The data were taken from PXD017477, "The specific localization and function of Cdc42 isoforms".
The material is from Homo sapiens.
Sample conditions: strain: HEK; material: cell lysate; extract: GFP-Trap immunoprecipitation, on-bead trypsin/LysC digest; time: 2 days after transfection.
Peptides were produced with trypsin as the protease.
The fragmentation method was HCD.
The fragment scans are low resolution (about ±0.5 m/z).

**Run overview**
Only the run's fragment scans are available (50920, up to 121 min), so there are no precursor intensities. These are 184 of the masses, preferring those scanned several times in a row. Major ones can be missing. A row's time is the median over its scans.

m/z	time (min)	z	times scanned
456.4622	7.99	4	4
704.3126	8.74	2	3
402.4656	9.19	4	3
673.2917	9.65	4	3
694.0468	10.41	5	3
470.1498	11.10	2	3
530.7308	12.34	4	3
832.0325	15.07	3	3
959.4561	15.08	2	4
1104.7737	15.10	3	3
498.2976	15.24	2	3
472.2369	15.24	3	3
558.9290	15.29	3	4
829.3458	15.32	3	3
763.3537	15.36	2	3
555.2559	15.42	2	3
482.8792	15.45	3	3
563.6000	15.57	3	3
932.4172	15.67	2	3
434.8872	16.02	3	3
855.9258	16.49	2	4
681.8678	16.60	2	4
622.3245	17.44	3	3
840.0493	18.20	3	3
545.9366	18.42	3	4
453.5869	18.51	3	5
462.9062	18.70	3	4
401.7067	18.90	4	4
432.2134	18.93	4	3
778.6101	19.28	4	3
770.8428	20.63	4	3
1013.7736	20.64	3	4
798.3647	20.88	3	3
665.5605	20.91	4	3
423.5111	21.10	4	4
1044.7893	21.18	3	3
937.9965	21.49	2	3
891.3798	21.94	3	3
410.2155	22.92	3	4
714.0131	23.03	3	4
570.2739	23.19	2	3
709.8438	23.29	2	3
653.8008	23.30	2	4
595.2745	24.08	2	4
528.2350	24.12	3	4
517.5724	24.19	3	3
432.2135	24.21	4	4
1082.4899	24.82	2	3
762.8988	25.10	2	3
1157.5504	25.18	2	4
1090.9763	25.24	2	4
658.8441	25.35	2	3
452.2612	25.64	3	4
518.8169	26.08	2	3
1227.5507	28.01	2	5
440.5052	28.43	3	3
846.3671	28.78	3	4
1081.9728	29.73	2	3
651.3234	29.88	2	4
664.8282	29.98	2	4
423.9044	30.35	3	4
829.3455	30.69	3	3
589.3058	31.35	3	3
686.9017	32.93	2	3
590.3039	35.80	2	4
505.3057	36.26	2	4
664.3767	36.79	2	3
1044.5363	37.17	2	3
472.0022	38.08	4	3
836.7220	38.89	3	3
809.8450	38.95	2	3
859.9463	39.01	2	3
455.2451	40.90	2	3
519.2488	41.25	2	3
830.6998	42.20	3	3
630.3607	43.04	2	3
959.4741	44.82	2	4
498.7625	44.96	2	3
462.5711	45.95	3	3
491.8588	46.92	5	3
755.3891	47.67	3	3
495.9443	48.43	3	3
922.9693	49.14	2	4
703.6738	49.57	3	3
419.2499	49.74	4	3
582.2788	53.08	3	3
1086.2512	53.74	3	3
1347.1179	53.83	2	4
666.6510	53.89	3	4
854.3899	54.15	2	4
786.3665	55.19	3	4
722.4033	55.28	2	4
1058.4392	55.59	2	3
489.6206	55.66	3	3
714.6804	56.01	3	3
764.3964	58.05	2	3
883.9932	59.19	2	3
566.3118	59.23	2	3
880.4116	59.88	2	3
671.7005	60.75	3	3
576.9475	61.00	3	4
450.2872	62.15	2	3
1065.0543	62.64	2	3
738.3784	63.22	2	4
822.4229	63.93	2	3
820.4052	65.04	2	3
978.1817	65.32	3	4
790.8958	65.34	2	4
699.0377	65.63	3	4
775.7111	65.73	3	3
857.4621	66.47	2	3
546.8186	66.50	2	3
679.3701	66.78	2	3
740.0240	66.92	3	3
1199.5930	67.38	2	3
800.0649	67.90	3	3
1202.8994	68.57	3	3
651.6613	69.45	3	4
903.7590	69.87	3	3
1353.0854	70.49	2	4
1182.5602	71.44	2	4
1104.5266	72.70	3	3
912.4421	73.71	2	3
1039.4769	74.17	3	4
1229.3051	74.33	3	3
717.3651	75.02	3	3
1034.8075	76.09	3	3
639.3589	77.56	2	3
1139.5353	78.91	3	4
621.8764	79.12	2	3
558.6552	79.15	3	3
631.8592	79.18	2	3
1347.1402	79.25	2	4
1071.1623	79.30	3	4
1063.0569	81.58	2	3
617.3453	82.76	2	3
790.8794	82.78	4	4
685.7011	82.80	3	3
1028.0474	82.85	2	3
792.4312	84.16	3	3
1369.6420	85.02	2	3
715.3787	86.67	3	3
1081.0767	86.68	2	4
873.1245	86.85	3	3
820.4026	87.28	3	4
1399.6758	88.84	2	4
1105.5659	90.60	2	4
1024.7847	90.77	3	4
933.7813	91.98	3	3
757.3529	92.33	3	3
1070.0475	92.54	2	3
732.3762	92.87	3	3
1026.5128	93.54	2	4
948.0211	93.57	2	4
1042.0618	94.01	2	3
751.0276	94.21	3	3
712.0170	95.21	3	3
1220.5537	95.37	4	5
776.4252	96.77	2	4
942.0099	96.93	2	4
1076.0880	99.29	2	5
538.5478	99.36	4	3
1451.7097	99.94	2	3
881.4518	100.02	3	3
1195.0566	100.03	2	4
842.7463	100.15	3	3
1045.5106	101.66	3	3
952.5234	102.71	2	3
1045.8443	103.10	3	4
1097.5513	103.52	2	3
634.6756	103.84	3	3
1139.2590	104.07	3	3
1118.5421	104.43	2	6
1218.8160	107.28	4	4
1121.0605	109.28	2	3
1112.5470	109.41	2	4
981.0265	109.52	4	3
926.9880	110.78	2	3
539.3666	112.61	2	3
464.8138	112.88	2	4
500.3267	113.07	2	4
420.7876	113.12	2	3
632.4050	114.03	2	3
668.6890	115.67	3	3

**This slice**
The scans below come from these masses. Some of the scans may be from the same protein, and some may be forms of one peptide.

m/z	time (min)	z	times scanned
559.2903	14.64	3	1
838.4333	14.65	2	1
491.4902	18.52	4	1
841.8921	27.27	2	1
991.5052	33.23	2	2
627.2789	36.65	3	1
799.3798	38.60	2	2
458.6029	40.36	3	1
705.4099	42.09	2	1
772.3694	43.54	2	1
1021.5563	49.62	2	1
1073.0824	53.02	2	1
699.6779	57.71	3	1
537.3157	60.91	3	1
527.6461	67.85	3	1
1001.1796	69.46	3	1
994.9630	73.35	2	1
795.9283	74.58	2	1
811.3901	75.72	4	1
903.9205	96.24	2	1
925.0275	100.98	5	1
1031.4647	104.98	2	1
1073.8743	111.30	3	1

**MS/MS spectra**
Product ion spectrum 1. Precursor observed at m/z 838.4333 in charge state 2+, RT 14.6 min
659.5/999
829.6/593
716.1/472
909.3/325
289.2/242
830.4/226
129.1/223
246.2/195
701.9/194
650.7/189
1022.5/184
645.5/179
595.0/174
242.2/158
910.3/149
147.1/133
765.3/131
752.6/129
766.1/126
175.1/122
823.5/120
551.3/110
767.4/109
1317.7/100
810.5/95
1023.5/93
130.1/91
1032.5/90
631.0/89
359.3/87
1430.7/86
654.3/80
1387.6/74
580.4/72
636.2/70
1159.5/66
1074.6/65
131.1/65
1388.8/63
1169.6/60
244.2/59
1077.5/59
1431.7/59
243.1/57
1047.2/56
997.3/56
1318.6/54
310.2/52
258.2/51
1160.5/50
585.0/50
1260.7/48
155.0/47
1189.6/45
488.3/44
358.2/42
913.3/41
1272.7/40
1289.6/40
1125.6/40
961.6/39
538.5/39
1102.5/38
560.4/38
Annotation:
147.1 y1
246.2 y2
359.3 y3
488.3 y4
242.2 b2
823.5 b6
1074.6 b8
595.0 b9(2+)
1317.7 b10
659.5 b10(2+)
1430.7 b11
716.1 b11(2+)
129.1 y1-H2O
1289.6 a10
829.6 parent-H2O(2+)
1318.6 b10+i
1431.7 b11+i
Possible identities:
1. LQYFRDHNNEIVK | 99%
Protein: Ras GTPase-activating-like protein IQGAP2 (IQGAP2, Q13576)

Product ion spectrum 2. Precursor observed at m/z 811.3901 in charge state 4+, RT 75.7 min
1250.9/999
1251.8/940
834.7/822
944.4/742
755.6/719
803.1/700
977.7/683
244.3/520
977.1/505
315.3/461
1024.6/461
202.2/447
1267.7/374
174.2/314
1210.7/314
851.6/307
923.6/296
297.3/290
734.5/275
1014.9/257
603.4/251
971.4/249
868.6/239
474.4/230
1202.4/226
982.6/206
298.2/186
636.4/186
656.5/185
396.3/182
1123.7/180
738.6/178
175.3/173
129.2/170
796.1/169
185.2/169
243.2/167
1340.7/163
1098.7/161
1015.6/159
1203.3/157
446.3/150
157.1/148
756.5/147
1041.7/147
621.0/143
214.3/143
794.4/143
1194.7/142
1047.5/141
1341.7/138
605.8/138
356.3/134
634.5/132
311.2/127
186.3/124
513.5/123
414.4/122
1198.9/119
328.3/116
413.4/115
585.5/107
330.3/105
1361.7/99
Annotation:
474.4 y4
603.4 y5
734.5 y6
1340.7 y11
1202.4 y20(2+)
1250.9 y21(2+)
977.1 y25(3+)
1014.9 y26(3+)
202.2 b2
315.3 b3
414.4 b4
1194.7 b11
1198.9 b21(2+)
157.1 y1-H2O
185.2 b2-NH3
297.3 b3-H2O
396.3 b4-H2O
174.2 a2
796.1 y13(2+) or y20-H2O(3+)
1341.7 y11+i
Possible identities:
1. NSIVNSQPPEKQQAMHLCFENLMEGIER | 90%
Protein: Exportin-7 (XPO7, Q9UIA9)

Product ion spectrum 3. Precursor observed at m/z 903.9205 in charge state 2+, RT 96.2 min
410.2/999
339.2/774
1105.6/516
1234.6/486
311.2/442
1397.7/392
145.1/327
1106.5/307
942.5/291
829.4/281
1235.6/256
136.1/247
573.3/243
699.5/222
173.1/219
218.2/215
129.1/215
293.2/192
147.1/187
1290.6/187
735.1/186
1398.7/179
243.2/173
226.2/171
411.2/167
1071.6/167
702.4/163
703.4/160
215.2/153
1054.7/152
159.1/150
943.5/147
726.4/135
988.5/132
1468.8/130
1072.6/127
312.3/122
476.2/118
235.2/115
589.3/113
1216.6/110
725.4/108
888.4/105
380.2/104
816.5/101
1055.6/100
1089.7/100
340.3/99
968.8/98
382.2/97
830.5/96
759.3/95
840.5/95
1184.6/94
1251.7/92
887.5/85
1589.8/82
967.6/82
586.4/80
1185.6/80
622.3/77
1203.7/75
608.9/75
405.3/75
Annotation:
147.1 y1
218.2 y2
476.2 y4
589.3 y5
726.4 y6
829.4 y7
942.5 y8
1105.6 y9
1234.6 y10
1397.7 y11
699.5 y11(2+)
1468.8 y12
735.1 y12(2+)
226.2 b2
339.2 b3
410.2 b4
573.3 b5
702.4 b6
1589.8 b13
129.1 y1-H2O
1216.6 y10-H2O
608.9 y10-H2O(2+)
311.2 a3
382.2 a4
136.1 immonium Y
411.2 b4+i
830.5 y7+i
943.5 y8+i
1106.5 y9+i
1235.6 y10+i
1398.7 y11+i
Possible identities:
1. [-17.0265]-QNIAYEYLCHLEEAK | 90%
Protein: Ras GTPase-activating-like protein IQGAP2 (IQGAP2, Q13576)

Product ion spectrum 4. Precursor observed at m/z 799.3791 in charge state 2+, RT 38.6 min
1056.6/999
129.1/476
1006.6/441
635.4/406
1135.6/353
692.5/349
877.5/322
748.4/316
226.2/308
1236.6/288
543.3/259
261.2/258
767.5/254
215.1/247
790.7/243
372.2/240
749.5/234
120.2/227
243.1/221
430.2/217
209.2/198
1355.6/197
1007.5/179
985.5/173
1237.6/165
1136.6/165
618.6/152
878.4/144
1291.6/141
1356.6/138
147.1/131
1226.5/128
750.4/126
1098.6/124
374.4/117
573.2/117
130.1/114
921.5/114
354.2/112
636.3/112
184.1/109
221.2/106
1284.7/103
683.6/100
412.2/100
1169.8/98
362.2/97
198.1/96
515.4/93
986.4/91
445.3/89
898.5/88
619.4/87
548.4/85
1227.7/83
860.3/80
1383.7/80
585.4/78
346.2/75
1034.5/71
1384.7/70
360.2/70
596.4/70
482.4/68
Annotation:
147.1 y1
548.4 y4
635.4 y5
748.4 y6
877.5 y7
1006.6 y8
1135.6 y9
1236.6 y10
1383.7 y11
692.5 y11(2+)
215.1 b2
362.2 b3
129.1 y1-H2O
445.3 b4-H2O
790.7 parent-H2O(2+)
120.2 immonium F
636.3 y5+i
878.4 y7+i
1007.5 y8+i
1136.6 y9+i
1237.6 y10+i
1384.7 y11+i
Possible identities:
1. VDFTEEEISNMRK | 99%
Protein: Ras GTPase-activating-like protein IQGAP2 (IQGAP2, Q13576)

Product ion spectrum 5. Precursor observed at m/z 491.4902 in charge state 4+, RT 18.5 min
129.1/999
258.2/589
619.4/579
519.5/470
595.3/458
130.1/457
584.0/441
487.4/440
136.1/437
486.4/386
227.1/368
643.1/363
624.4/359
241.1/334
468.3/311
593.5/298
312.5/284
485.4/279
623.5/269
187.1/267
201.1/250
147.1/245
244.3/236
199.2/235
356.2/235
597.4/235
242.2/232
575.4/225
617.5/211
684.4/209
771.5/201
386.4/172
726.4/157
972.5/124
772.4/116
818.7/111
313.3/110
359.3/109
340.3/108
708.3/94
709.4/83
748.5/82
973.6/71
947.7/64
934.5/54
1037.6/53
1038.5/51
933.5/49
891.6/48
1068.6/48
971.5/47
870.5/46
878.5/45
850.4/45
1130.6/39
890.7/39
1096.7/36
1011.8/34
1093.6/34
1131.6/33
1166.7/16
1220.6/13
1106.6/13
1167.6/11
Annotation:
147.1 y1
244.3 y2
487.4 y4
624.4 y5
771.5 y6
386.4 y6(2+)
934.5 y7
1037.6 y8
519.5 y8(2+)
1166.7 y9
584.0 y9(2+)
619.4 y10(2+)
748.5 y12(2+)
468.3 b4
597.4 b5
726.4 b6
129.1 y1-H2O
227.1 y2-NH3
136.1 immonium Y
772.4 y6+i
1167.6 y9+i
Possible identities:
1. KLPEEEAECYFHSRPK | 90%
Protein: Pyridoxine-5'-phosphate oxidase (PNPO, Q9NVS9)

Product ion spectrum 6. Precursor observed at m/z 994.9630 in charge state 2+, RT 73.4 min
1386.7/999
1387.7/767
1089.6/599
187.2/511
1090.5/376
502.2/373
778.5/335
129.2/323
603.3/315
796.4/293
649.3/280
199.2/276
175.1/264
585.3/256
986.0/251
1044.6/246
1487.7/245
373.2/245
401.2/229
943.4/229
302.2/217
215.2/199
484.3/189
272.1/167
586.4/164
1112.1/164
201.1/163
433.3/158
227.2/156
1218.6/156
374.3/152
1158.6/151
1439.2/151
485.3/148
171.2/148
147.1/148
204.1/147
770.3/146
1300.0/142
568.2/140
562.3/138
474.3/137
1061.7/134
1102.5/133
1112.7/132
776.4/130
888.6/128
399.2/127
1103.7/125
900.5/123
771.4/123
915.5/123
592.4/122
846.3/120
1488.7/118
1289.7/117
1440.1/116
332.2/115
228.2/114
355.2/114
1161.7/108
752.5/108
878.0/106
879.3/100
Annotation:
175.1 y1
374.3 y3
592.4 y5
778.5 y6
1089.6 y9
1218.6 y10
1289.7 y11
1386.7 y12
1487.7 y13
199.2 b2
302.2 b3
373.2 b4
502.2 b5
603.3 b6
771.4 b8
900.5 b9
355.2 b4-H2O
484.3 b5-H2O
585.3 b6-H2O
171.2 a2
986.0 parent-H2O(2+)
1090.5 y9+i
1387.7 y12+i
1488.7 y13+i
Possible identities:
1. TPCAETPAEPVDWAFAQR | 90%
Protein: Kinesin-like protein KIF1A (KIF1A, Q12756)

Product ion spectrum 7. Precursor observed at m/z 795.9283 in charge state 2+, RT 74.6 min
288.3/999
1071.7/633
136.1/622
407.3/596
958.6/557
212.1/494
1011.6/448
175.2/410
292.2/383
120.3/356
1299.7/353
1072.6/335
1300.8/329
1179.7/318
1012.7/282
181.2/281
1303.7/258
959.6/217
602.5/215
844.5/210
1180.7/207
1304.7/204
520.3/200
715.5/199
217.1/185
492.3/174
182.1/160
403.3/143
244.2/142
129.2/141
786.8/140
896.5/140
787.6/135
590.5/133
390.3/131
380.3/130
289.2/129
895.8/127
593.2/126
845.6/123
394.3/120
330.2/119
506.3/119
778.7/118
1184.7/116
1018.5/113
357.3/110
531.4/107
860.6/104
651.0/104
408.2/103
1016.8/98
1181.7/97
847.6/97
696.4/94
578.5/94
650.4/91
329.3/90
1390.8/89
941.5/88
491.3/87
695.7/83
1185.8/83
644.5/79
Annotation:
175.2 y1
288.3 y2
403.3 y3
531.4 y4
602.5 y5
715.5 y6
844.5 y7
958.6 y8
1071.7 y9
1184.7 y10
593.2 y10(2+)
1299.7 y11
650.4 y11(2+)
292.2 b2
407.3 b3
520.3 b4
1303.7 b11
941.5 y8-NH3
390.3 b3-NH3
492.3 a4
786.8 parent-H2O(2+)
408.2 b3+i
845.6 y7+i
959.6 y8+i
1072.6 y9+i
1185.8 y10+i
1300.8 y11+i
1304.7 b11+i
Possible identities:
1. YQDILNEIAKDIR | 99%
Protein: Ras GTPase-activating-like protein IQGAP2 (IQGAP2, Q13576)

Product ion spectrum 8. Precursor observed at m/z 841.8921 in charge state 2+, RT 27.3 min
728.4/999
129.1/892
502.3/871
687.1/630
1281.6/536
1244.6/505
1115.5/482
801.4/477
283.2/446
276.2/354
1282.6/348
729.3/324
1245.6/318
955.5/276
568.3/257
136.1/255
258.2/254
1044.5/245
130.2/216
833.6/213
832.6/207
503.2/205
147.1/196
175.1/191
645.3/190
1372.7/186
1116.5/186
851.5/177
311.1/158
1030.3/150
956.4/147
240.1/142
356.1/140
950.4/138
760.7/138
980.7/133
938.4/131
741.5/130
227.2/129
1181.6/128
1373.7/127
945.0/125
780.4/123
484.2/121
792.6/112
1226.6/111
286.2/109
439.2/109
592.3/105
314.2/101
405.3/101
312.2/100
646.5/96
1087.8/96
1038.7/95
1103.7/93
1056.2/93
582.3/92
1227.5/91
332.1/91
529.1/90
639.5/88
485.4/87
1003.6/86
Annotation:
147.1 y1
276.2 y2
405.3 y3
502.3 y4
728.4 y6
1044.5 y9
1115.5 y10
1244.6 y11
1372.7 y12
687.1 y12(2+)
311.1 b2
439.2 b3
568.3 b4
639.5 b5
955.5 b8
1181.6 b10
129.1 y1-H2O
258.2 y2-H2O
484.2 y4-H2O
1226.6 y11-H2O
938.4 b8-NH3
283.2 a2
503.2 y4+i
729.3 y6+i
956.4 b8+i
1116.5 y10+i
1227.5 y11-H2O+i
1245.6 y11+i
1373.7 y12+i
Possible identities:
1. YFKEACNVPEPEEK | 90%
Protein: Ras GTPase-activating-like protein IQGAP2 (IQGAP2, Q13576)

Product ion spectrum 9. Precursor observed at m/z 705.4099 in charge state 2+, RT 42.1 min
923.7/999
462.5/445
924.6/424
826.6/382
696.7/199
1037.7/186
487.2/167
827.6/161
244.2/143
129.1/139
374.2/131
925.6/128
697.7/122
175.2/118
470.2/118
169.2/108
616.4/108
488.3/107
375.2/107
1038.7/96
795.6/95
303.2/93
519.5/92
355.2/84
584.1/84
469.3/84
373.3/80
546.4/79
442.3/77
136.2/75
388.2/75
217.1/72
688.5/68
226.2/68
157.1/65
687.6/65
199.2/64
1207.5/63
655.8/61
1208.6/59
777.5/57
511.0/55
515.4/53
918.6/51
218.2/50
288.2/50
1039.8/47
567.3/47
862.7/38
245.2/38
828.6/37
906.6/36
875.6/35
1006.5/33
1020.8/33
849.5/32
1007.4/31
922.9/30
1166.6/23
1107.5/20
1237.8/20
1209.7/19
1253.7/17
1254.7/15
Annotation:
303.2 y2
515.4 y4
616.4 y5
826.6 y7
923.7 y8
462.5 y8(2+)
1037.7 y9
519.5 y9(2+)
1166.6 y10
1253.7 y11
655.8 y12(2+)
157.1 b2
244.2 b3
373.3 b4
487.2 b5
1107.5 b11
906.6 y8-NH3
226.2 b3-H2O
355.2 b4-H2O
469.3 b5-H2O
470.2 b5-NH3
567.3 b6-NH3
777.5 b8-NH3
129.1 a2 or y1-H2O
584.1 y10(2+) or b6
696.7 parent-H2O(2+)
827.6 y7+i
924.6 y8+i
1038.7 y9+i
1254.7 y11+i
Possible identities:
1. VGSENPPLTVIRK | 99%
Protein: Ras GTPase-activating-like protein IQGAP2 (IQGAP2, Q13576)

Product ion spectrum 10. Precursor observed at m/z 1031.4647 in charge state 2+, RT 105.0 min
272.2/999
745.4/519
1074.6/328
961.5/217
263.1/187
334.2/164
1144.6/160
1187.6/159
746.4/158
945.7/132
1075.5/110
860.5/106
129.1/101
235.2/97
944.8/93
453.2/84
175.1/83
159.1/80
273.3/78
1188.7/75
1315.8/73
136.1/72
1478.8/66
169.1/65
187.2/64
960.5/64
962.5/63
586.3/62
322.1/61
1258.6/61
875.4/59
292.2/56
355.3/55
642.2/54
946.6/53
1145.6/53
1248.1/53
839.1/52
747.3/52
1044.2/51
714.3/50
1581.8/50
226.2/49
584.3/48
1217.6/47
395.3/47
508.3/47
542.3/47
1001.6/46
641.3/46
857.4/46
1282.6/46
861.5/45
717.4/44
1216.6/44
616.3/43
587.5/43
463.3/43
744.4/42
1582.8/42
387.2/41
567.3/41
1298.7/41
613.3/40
Annotation:
175.1 y1
272.2 y2
387.2 y3
745.4 y6
860.5 y7
961.5 y8
1074.6 y9
1187.6 y10
1315.8 y11
1478.8 y12
1581.8 y13
263.1 b2
334.2 b3
584.3 b5
747.3 b6
875.4 b7
1298.7 y11-NH3
463.3 b4-H2O
857.4 b7-H2O
235.2 a2
453.2 a4
960.5 a8
136.1 immonium Y
746.4 y6+i
861.5 y7+i
962.5 y8+i
1075.5 y9+i
1188.7 y10+i
1582.8 y13+i
Possible identities:
1. MMAFCYQILTDPNFDPR | 90%
Protein: Importin-8 (IPO8, O15397)

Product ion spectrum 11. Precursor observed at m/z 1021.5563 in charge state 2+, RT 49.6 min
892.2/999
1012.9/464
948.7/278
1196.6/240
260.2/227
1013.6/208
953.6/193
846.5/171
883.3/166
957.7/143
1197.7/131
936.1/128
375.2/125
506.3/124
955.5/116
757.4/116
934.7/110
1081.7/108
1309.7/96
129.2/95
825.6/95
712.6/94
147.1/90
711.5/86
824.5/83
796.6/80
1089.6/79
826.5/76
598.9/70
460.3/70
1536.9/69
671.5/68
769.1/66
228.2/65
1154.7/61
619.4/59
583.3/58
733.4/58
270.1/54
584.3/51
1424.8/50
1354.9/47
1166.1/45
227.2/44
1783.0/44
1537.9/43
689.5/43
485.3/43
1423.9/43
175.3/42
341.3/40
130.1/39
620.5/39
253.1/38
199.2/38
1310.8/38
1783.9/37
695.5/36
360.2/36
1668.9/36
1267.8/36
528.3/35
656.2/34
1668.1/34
Annotation:
147.1 y1
260.2 y2
375.2 y3
506.3 y4
619.4 y5
733.4 y6
846.5 y7
1089.6 y9
270.1 b2
341.3 b3
583.3 b5
711.5 b6
824.5 b7
953.6 b8
1081.7 b9
1196.6 b10
598.9 b10(2+)
1309.7 b11
1423.9 b12
712.6 b12(2+)
1536.9 b13
1668.1 b14
1783.0 b15
892.2 b15(2+)
948.7 b16(2+)
129.2 y1-H2O
253.1 b2-NH3
825.6 b14-H2O(2+)
796.6 a7
1012.9 parent-H2O(2+)
1197.7 b10+i
1310.8 b11+i
1537.9 b13+i
1668.9 b14+i
1783.9 b15+i
Possible identities:
1. IRANQQLEKDLNLMDIK | 99%
Protein: Ras GTPase-activating-like protein IQGAP2 (IQGAP2, Q13576)

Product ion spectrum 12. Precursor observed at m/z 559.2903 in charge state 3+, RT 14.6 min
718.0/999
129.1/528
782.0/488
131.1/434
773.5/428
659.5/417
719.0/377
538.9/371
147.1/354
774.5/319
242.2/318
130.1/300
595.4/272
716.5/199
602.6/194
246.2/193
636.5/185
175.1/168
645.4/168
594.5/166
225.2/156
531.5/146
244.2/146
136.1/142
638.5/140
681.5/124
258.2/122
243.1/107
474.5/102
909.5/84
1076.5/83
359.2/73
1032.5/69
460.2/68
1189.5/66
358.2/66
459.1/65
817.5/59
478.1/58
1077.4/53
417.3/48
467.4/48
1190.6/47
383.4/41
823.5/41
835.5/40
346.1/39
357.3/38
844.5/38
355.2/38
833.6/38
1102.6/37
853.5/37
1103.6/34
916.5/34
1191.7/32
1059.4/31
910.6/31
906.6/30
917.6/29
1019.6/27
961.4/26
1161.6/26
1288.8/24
Same neutral mass as scan 1, in a different charge state and at about the same time. Recurring here: scan 1's b2, b6, b10(2+), y1 and y2.
Annotation:
147.1 y1
246.2 y2
602.6 y5
716.5 y6
853.5 y7
636.5 y10(2+)
718.0 y11(2+)
782.0 y12(2+)
242.2 b2
823.5 b6
659.5 b10(2+)
129.1 y1-H2O
835.5 y7-H2O
225.2 b2-NH3
136.1 immonium Y
Possible identities:
1. LQYFRDHNNEIVK | 99%
Protein: Ras GTPase-activating-like protein IQGAP2 (IQGAP2, Q13576)

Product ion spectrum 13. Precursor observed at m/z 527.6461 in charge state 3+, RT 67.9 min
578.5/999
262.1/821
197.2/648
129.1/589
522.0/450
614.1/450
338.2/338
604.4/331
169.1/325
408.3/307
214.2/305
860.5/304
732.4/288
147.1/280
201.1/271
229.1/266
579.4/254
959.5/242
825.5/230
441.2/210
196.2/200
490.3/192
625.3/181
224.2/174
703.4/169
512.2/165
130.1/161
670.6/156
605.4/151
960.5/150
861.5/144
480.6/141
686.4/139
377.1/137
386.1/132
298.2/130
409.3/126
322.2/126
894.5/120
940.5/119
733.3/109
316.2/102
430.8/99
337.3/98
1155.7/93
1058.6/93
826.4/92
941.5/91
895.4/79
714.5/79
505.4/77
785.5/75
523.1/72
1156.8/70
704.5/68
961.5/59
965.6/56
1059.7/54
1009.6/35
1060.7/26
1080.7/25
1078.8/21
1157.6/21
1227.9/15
Annotation:
147.1 y1
262.1 y2
377.1 y3
490.3 y4
732.4 y6
860.5 y7
430.8 y7(2+)
959.5 y8
480.6 y8(2+)
1058.6 y9
1155.7 y10
578.5 y10(2+)
386.1 y10(3+)
614.1 y11(2+)
670.6 y12(2+)
129.1 y1-H2O
714.5 y6-H2O
224.2 b2-H2O
337.3 b3-H2O
338.2 b3-NH3
408.3 b4-H2O
505.4 b5-H2O
604.4 b6-H2O
703.4 b7-H2O
214.2 a2
522.0 parent-H2O(3+)
605.4 b6-H2O+i
733.3 y6+i
861.5 y7+i
960.5 y8+i
1059.7 y9+i
1156.8 y10+i
Possible identities:
1. QLLAPVVKEIIDDK | 99%
Protein: Ras GTPase-activating-like protein IQGAP2 (IQGAP2, Q13576)

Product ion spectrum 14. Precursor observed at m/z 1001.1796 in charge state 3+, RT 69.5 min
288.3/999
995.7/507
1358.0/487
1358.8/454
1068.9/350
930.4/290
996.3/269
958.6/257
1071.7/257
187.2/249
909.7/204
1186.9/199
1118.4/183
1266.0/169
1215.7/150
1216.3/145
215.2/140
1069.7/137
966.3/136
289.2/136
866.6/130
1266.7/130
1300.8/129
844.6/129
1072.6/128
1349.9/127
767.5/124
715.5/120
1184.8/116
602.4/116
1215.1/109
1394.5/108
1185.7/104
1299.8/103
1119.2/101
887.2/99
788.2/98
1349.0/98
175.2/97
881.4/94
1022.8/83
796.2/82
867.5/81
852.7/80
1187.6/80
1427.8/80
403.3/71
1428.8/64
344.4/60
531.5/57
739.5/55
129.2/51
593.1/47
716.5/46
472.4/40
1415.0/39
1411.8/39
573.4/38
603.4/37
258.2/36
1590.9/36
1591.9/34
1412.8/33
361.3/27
Compared with scan 7, this peptide measures about 1410.67 Da heavier. The peaks in common include scan 7's y5, y6, y7, y8, y9, y10, y10(2+) and y11.
Annotation:
175.2 y1
288.3 y2
403.3 y3
531.5 y4
602.4 y5
715.5 y6
844.6 y7
958.6 y8
1071.7 y9
1184.8 y10
593.1 y10(2+)
1299.8 y11
1427.8 y12
1590.9 y13
796.2 y13(2+)
1068.9 y18(2+)
1118.4 y19(2+)
1186.9 y20(2+)
1215.1 y21(2+)
1266.0 y22(2+)
887.2 y23(3+)
1394.5 y24(2+)
215.2 b2
344.4 b3
472.4 b4
573.4 b5
767.5 b7
866.6 b8
1411.8 b13
788.2 b14(2+)
909.7 b16(2+)
966.3 b17(2+)
1022.8 b18(2+)
1358.0 b24(2+)
187.2 a2
739.5 a7
603.4 y5+i
716.5 y6+i
867.5 b8+i
1072.6 y9+i
1185.7 y10+i
1412.8 b13+i
1428.8 y12+i
1591.9 y13+i
Possible identities:
1. TLEQTGHVSSENKYQDILNEIAKDIR | 99%
Protein: Ras GTPase-activating-like protein IQGAP2 (IQGAP2, Q13576)

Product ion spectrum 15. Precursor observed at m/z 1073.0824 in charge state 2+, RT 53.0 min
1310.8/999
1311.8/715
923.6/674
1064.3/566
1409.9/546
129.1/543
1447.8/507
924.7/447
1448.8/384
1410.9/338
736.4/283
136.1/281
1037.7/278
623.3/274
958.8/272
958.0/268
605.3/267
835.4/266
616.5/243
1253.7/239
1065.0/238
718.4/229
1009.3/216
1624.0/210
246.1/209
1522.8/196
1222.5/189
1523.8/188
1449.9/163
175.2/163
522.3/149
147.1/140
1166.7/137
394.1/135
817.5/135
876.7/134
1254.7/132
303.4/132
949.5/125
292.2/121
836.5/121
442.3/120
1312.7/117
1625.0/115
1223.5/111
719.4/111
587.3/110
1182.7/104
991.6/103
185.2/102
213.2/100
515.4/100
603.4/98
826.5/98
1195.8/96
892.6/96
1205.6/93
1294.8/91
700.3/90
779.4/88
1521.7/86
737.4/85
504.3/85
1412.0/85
Compared with scan 9, the neutral mass is about 735.34 Da heavier. The peaks in common include that scan's y2, y4, y5, y7, y8, y9, y10 and y11. Moved by the same mass: that scan's b5 to 1222.5 (b11 here).
Annotation:
147.1 y1
303.4 y2
515.4 y4
616.5 y5
826.5 y7
923.6 y8
1037.7 y9
1166.7 y10
1253.7 y11
1310.8 y12
1409.9 y13
1522.8 y14
1624.0 y15
876.7 y16(2+)
394.1 b3
522.3 b4
623.3 b5
736.4 b6
835.4 b7
1222.5 b11
129.1 y1-H2O
213.2 b2-H2O
504.3 b4-H2O
605.3 b5-H2O
718.4 b6-H2O
817.5 b7-H2O
1205.6 b11-NH3
1064.3 parent-H2O(2+)
136.1 immonium Y
737.4 b6+i
836.5 b7+i
924.7 y8+i
1223.5 b11+i
1254.7 y11+i
1311.8 y12+i
1410.9 y13+i
1523.8 y14+i
1625.0 y15+i
Possible identities:
1. DDYKTLVGSENPPLTVIRK | 99%
Protein: Ras GTPase-activating-like protein IQGAP2 (IQGAP2, Q13576)

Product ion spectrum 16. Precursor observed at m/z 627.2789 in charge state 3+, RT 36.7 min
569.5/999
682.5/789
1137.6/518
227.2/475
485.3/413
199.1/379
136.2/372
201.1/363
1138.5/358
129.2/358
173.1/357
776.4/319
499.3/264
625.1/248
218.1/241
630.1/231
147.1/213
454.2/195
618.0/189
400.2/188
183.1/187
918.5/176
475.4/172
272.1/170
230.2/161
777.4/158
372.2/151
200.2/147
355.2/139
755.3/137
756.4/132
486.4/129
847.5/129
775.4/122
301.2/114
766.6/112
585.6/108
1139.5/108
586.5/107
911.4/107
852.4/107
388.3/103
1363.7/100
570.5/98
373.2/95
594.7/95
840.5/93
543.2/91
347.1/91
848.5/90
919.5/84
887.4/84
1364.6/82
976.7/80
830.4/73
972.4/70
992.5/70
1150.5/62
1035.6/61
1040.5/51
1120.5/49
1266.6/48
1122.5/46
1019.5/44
Annotation:
147.1 y1
911.4 y7
1040.5 y8
1137.6 y9
569.5 y9(2+)
1266.6 y10
1363.7 y11
682.5 y11(2+)
201.1 b2
485.3 b9(2+)
129.2 y1-H2O
1120.5 y9-NH3
183.1 b2-H2O
400.2 b4-H2O
499.3 b5-H2O
173.1 a2
840.5 y14(2+) or b8
1138.5 y9+i
1364.6 y11+i
Possible identities:
1. EACNVPEPEEKFNMDK | 90%
Protein: Ras GTPase-activating-like protein IQGAP2 (IQGAP2, Q13576)

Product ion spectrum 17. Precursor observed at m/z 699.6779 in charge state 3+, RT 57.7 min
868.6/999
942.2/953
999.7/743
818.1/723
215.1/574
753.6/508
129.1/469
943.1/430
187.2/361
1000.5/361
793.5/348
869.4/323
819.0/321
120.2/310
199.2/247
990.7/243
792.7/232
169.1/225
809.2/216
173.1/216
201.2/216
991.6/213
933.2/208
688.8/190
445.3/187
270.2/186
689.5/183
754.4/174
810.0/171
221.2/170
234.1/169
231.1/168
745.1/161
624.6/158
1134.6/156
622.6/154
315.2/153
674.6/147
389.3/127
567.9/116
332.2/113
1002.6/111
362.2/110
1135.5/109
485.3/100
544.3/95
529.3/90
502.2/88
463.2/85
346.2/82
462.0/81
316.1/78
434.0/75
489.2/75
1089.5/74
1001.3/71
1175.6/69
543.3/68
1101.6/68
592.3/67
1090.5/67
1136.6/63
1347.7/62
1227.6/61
Compared with scan 4, the neutral mass is about 499.27 Da heavier. Recurring here: scan 4's b2 and b3. Shifted by that mass, divided by the ion's charge: scan 4's y5 to 1134.6 (y9 here), y11(2+) to 942.2 (y15(2+) here).
Annotation:
389.3 y3
1134.6 y9
567.9 y9(2+)
624.6 y10(2+)
688.8 y11(2+)
753.6 y12(2+)
818.1 y13(2+)
868.6 y14(2+)
942.2 y15(2+)
999.7 y16(2+)
215.1 b2
362.2 b3
463.2 b4
592.3 b5
129.1 y1-H2O
990.7 y16-H2O(2+)
445.3 b4-H2O
187.2 a2
120.2 immonium F
1135.5 y9+i
Possible identities:
1. VDFTEEEISNMRKELEK | 99%
Protein: Ras GTPase-activating-like protein IQGAP2 (IQGAP2, Q13576)

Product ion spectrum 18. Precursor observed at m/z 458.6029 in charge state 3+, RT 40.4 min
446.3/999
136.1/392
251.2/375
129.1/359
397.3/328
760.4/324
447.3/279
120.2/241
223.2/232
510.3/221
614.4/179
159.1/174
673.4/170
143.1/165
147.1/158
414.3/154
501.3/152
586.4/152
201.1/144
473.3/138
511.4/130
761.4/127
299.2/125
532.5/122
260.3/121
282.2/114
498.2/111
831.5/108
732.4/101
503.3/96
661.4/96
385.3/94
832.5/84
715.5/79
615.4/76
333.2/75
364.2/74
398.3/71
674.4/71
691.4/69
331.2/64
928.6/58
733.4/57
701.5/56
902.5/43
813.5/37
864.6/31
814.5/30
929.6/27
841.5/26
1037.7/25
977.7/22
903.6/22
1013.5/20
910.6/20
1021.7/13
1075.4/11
Annotation:
147.1 y1
260.3 y2
397.3 y3
510.3 y4
673.4 y5
760.4 y6
831.5 y7
928.6 y8
299.2 b3
446.3 b4
701.5 b7
864.6 b8
977.7 b9
129.1 y1-H2O
813.5 y7-H2O
910.6 y8-H2O
282.2 b3-NH3
614.4 b6 or b11(2+)
120.2 immonium F
136.1 immonium Y
398.3 y3+i
447.3 b4+i
674.4 y5+i
761.4 y6+i
929.6 y8+i
Possible identities:
1. KGIFPASYIHLK | 99%
Protein: Dedicator of cytokinesis protein 1 (DOCK1, Q14185)

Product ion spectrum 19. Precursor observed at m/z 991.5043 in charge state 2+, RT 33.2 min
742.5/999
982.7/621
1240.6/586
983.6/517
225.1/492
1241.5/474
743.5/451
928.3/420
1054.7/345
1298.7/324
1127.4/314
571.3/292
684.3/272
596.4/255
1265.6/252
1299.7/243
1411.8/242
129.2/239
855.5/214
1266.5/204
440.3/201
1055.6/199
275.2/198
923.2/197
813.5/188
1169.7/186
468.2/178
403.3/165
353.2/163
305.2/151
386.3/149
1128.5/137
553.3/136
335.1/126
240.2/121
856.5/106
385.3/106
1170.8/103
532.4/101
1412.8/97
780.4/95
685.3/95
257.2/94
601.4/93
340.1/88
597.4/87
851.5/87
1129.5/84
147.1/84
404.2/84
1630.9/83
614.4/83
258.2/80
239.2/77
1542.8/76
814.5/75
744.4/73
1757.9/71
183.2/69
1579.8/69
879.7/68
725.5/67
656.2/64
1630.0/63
Annotation:
147.1 y1
275.2 y2
403.3 y3
532.4 y4
742.5 y6
855.5 y7
983.6 y8
1054.7 y9
1169.7 y10
1298.7 y11
1411.8 y12
1542.8 y13
1630.0 y14
1757.9 y15
879.7 y15(2+)
923.2 y16(2+)
225.1 b2
353.2 b3
440.3 b4
571.3 b5
684.3 b6
813.5 b7
928.3 b8
1127.4 b10
1240.6 b11
1579.8 b14
129.2 y1-H2O
257.2 y2-H2O
385.3 y3-H2O
386.3 y3-NH3
725.5 y6-NH3
335.1 b3-H2O
553.3 b5-H2O
656.2 a6
982.7 parent-H2O(2+)
685.3 b6+i
743.5 y6+i
814.5 b7+i
856.5 y7+i
1055.6 y9+i
1128.5 b10+i
1170.8 y10+i
1241.5 b11+i
1299.7 y11+i
1412.8 y12+i
Possible identities:
1. HSQSMIEDAQLPLEQKK | 99%
Protein: Ras GTPase-activating-like protein IQGAP2 (IQGAP2, Q13576)

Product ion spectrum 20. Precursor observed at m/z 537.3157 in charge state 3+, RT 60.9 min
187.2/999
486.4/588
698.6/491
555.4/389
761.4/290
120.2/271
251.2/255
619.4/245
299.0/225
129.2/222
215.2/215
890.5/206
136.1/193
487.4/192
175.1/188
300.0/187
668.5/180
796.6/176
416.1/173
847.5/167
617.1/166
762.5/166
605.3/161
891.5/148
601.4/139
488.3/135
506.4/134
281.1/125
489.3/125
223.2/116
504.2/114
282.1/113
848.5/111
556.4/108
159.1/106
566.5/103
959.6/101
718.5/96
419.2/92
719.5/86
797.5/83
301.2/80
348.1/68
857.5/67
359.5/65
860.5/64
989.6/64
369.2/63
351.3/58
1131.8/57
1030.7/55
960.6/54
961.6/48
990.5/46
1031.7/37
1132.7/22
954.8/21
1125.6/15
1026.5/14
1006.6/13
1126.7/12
Annotation:
175.1 y1
555.4 y5
668.5 y6
796.6 y7
959.6 y8
1030.7 y9
1131.8 y10
566.5 y10(2+)
617.1 y11(2+)
698.6 y12(2+)
215.2 b2
605.3 b11(2+)
718.5 b13(2+)
187.2 a2
136.1 immonium Y
556.4 y5+i
797.5 y7+i
960.6 y8+i
1031.7 y9+i
1132.7 y10+i
Possible identities:
1. TIYTTAYKLPGILR | 99%
Protein: Dedicator of cytokinesis protein 1 (DOCK1, Q14185)

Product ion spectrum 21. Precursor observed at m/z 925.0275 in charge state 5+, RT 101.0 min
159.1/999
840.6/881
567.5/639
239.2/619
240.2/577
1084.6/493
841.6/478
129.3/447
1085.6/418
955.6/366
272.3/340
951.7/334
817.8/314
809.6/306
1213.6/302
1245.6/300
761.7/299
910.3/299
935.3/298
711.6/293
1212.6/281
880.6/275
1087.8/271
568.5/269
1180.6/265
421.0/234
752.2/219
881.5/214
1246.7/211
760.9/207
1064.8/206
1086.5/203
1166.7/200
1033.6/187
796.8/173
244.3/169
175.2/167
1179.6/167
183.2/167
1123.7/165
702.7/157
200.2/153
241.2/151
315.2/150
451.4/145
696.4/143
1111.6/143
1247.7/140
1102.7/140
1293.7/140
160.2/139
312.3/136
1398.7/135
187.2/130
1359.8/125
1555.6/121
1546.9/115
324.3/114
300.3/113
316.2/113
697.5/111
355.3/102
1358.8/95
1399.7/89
Annotation:
175.2 y1
451.4 y3
840.6 y6
421.0 y6(2+)
955.6 y7
1084.6 y8
1212.6 y9
1398.7 y10
711.6 b12(2+)
760.9 b13(2+)
817.8 b14(2+)
1555.6 b26(2+)
1293.7 b32(3+)
1359.8 b23-H2O(2+)
159.1 immonium W
841.6 y6+i
1085.6 y8+i
1399.7 y10+i
Possible identities:
1. QMKPHIQNISEDVIFSVMCYKDEDEELWQEDPYEYIR picked at isotope +1 | 80%
2. anything else | 20%
Protein: Importin-8 (IPO8, O15397), if the peptide is right

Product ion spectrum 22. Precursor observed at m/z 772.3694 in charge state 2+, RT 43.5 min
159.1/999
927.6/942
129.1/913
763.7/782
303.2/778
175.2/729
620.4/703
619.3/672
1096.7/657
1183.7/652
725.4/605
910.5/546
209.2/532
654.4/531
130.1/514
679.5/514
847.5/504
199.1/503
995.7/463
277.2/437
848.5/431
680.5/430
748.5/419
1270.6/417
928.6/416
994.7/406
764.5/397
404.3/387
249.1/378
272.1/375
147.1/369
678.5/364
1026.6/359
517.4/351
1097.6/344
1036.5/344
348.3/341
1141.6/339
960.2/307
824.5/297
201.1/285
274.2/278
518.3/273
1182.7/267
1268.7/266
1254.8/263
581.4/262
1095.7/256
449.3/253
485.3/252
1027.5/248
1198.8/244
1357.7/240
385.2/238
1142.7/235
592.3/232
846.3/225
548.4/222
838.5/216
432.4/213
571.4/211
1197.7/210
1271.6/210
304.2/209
Annotation:
175.2 y1
303.2 y2
404.3 y3
517.4 y4
654.4 y5
725.4 y6
824.5 y7
927.6 y8
1026.6 y9
1141.6 y10
571.4 y10(2+)
1270.6 y11
1357.7 y12
679.5 y12(2+)
274.2 b2
385.2 b3-H2O
763.7 parent-H2O(2+)
928.6 y8+i
1142.7 y10+i
1271.6 y11+i
Possible identities:
1. WSEDVCVAHLTQR | 90%
Protein: Dedicator of cytokinesis protein 1 (DOCK1, Q14185)

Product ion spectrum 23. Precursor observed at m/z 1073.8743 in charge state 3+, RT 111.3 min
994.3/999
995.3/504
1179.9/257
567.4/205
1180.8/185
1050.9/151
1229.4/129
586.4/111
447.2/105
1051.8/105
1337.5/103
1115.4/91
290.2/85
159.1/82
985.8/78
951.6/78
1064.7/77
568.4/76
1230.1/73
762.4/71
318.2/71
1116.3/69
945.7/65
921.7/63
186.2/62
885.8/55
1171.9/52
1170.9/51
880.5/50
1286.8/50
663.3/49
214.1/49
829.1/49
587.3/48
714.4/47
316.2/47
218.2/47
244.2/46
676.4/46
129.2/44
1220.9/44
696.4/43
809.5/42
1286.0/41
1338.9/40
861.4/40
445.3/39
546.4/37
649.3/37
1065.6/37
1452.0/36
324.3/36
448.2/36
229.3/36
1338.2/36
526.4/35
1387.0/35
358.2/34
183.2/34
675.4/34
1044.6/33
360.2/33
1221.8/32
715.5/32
Annotation:
218.2 y2
921.7 y8
675.4 y12(2+)
994.3 y18(2+)
1050.9 y19(2+)
1115.4 y20(2+)
1179.9 y21(2+)
1229.4 y22(2+)
1337.5 y24(2+)
1452.0 y26(2+)
318.2 b2
447.2 b3
649.3 b5
762.4 b6
861.4 b7
129.2 y1-H2O
290.2 a2
159.1 immonium W
448.2 b3+i
Possible identities:
1. WMEVCLVEELPPTTELEEGLRN[+0.9840]GVYLAK | 80%
2. anything else | 20%
Protein: Ras GTPase-activating-like protein IQGAP2 (IQGAP2, Q13576), if the peptide is right

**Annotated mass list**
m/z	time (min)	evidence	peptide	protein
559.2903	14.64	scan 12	LQYFRDHNNEIVK	IQGAP2
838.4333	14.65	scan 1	LQYFRDHNNEIVK	IQGAP2
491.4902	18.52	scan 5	KLPEEEAECYFHSRPK	PNPO
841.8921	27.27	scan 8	YFKEACNVPEPEEK	IQGAP2
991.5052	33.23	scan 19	HSQSMIEDAQLPLEQKK	IQGAP2
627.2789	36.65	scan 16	EACNVPEPEEKFNMDK	IQGAP2
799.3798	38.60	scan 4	VDFTEEEISNMRK	IQGAP2
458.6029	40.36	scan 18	KGIFPASYIHLK	DOCK1
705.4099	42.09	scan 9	VGSENPPLTVIRK	IQGAP2
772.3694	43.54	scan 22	WSEDVCVAHLTQR	DOCK1
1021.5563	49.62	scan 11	IRANQQLEKDLNLMDIK	IQGAP2
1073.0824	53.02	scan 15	DDYKTLVGSENPPLTVIRK	IQGAP2
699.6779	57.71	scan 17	VDFTEEEISNMRKELEK	IQGAP2
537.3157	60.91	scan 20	TIYTTAYKLPGILR	DOCK1
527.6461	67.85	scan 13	QLLAPVVKEIIDDK	IQGAP2
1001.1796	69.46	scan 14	TLEQTGHVSSENKYQDILNEIAKDIR	IQGAP2
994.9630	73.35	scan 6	TPCAETPAEPVDWAFAQR	KIF1A
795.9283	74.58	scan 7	YQDILNEIAKDIR	IQGAP2
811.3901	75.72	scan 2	NSIVNSQPPEKQQAMHLCFENLMEGIER	XPO7
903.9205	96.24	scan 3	[-17.0265]-QNIAYEYLCHLEEAK	IQGAP2
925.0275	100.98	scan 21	QMKPHIQNISEDVIFSVMCYKDEDEELWQEDPYEYIR picked at isotope +1 (uncertain)	IPO8, if the peptide is right
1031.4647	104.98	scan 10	MMAFCYQILTDPNFDPR	IPO8
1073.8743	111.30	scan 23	WMEVCLVEELPPTTELEEGLRN[+0.9840]GVYLAK (uncertain)	IQGAP2, if the peptide is right

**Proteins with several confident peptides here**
- Scans 1, 3, 4, 7, 8, 9, 11, 12, 13, 14, 15, 16, 17 and 19: 13 peptides of Ras GTPase-activating-like protein IQGAP2 (IQGAP2, Q13576). These scans cover residues 34-48, 172-188, 744-756, 768-786, 815-831, 983-996, 1178-1196, 1355-1371 and 1380-1405 of its 1575 residues. Scan 23 may belong here too.
- Scans 18, 20 and 22: 3 peptides of Dedicator of cytokinesis protein 1 (DOCK1, Q14185). These scans cover residues 57-68, 1249-1261 and 1462-1475 of its 1865 residues.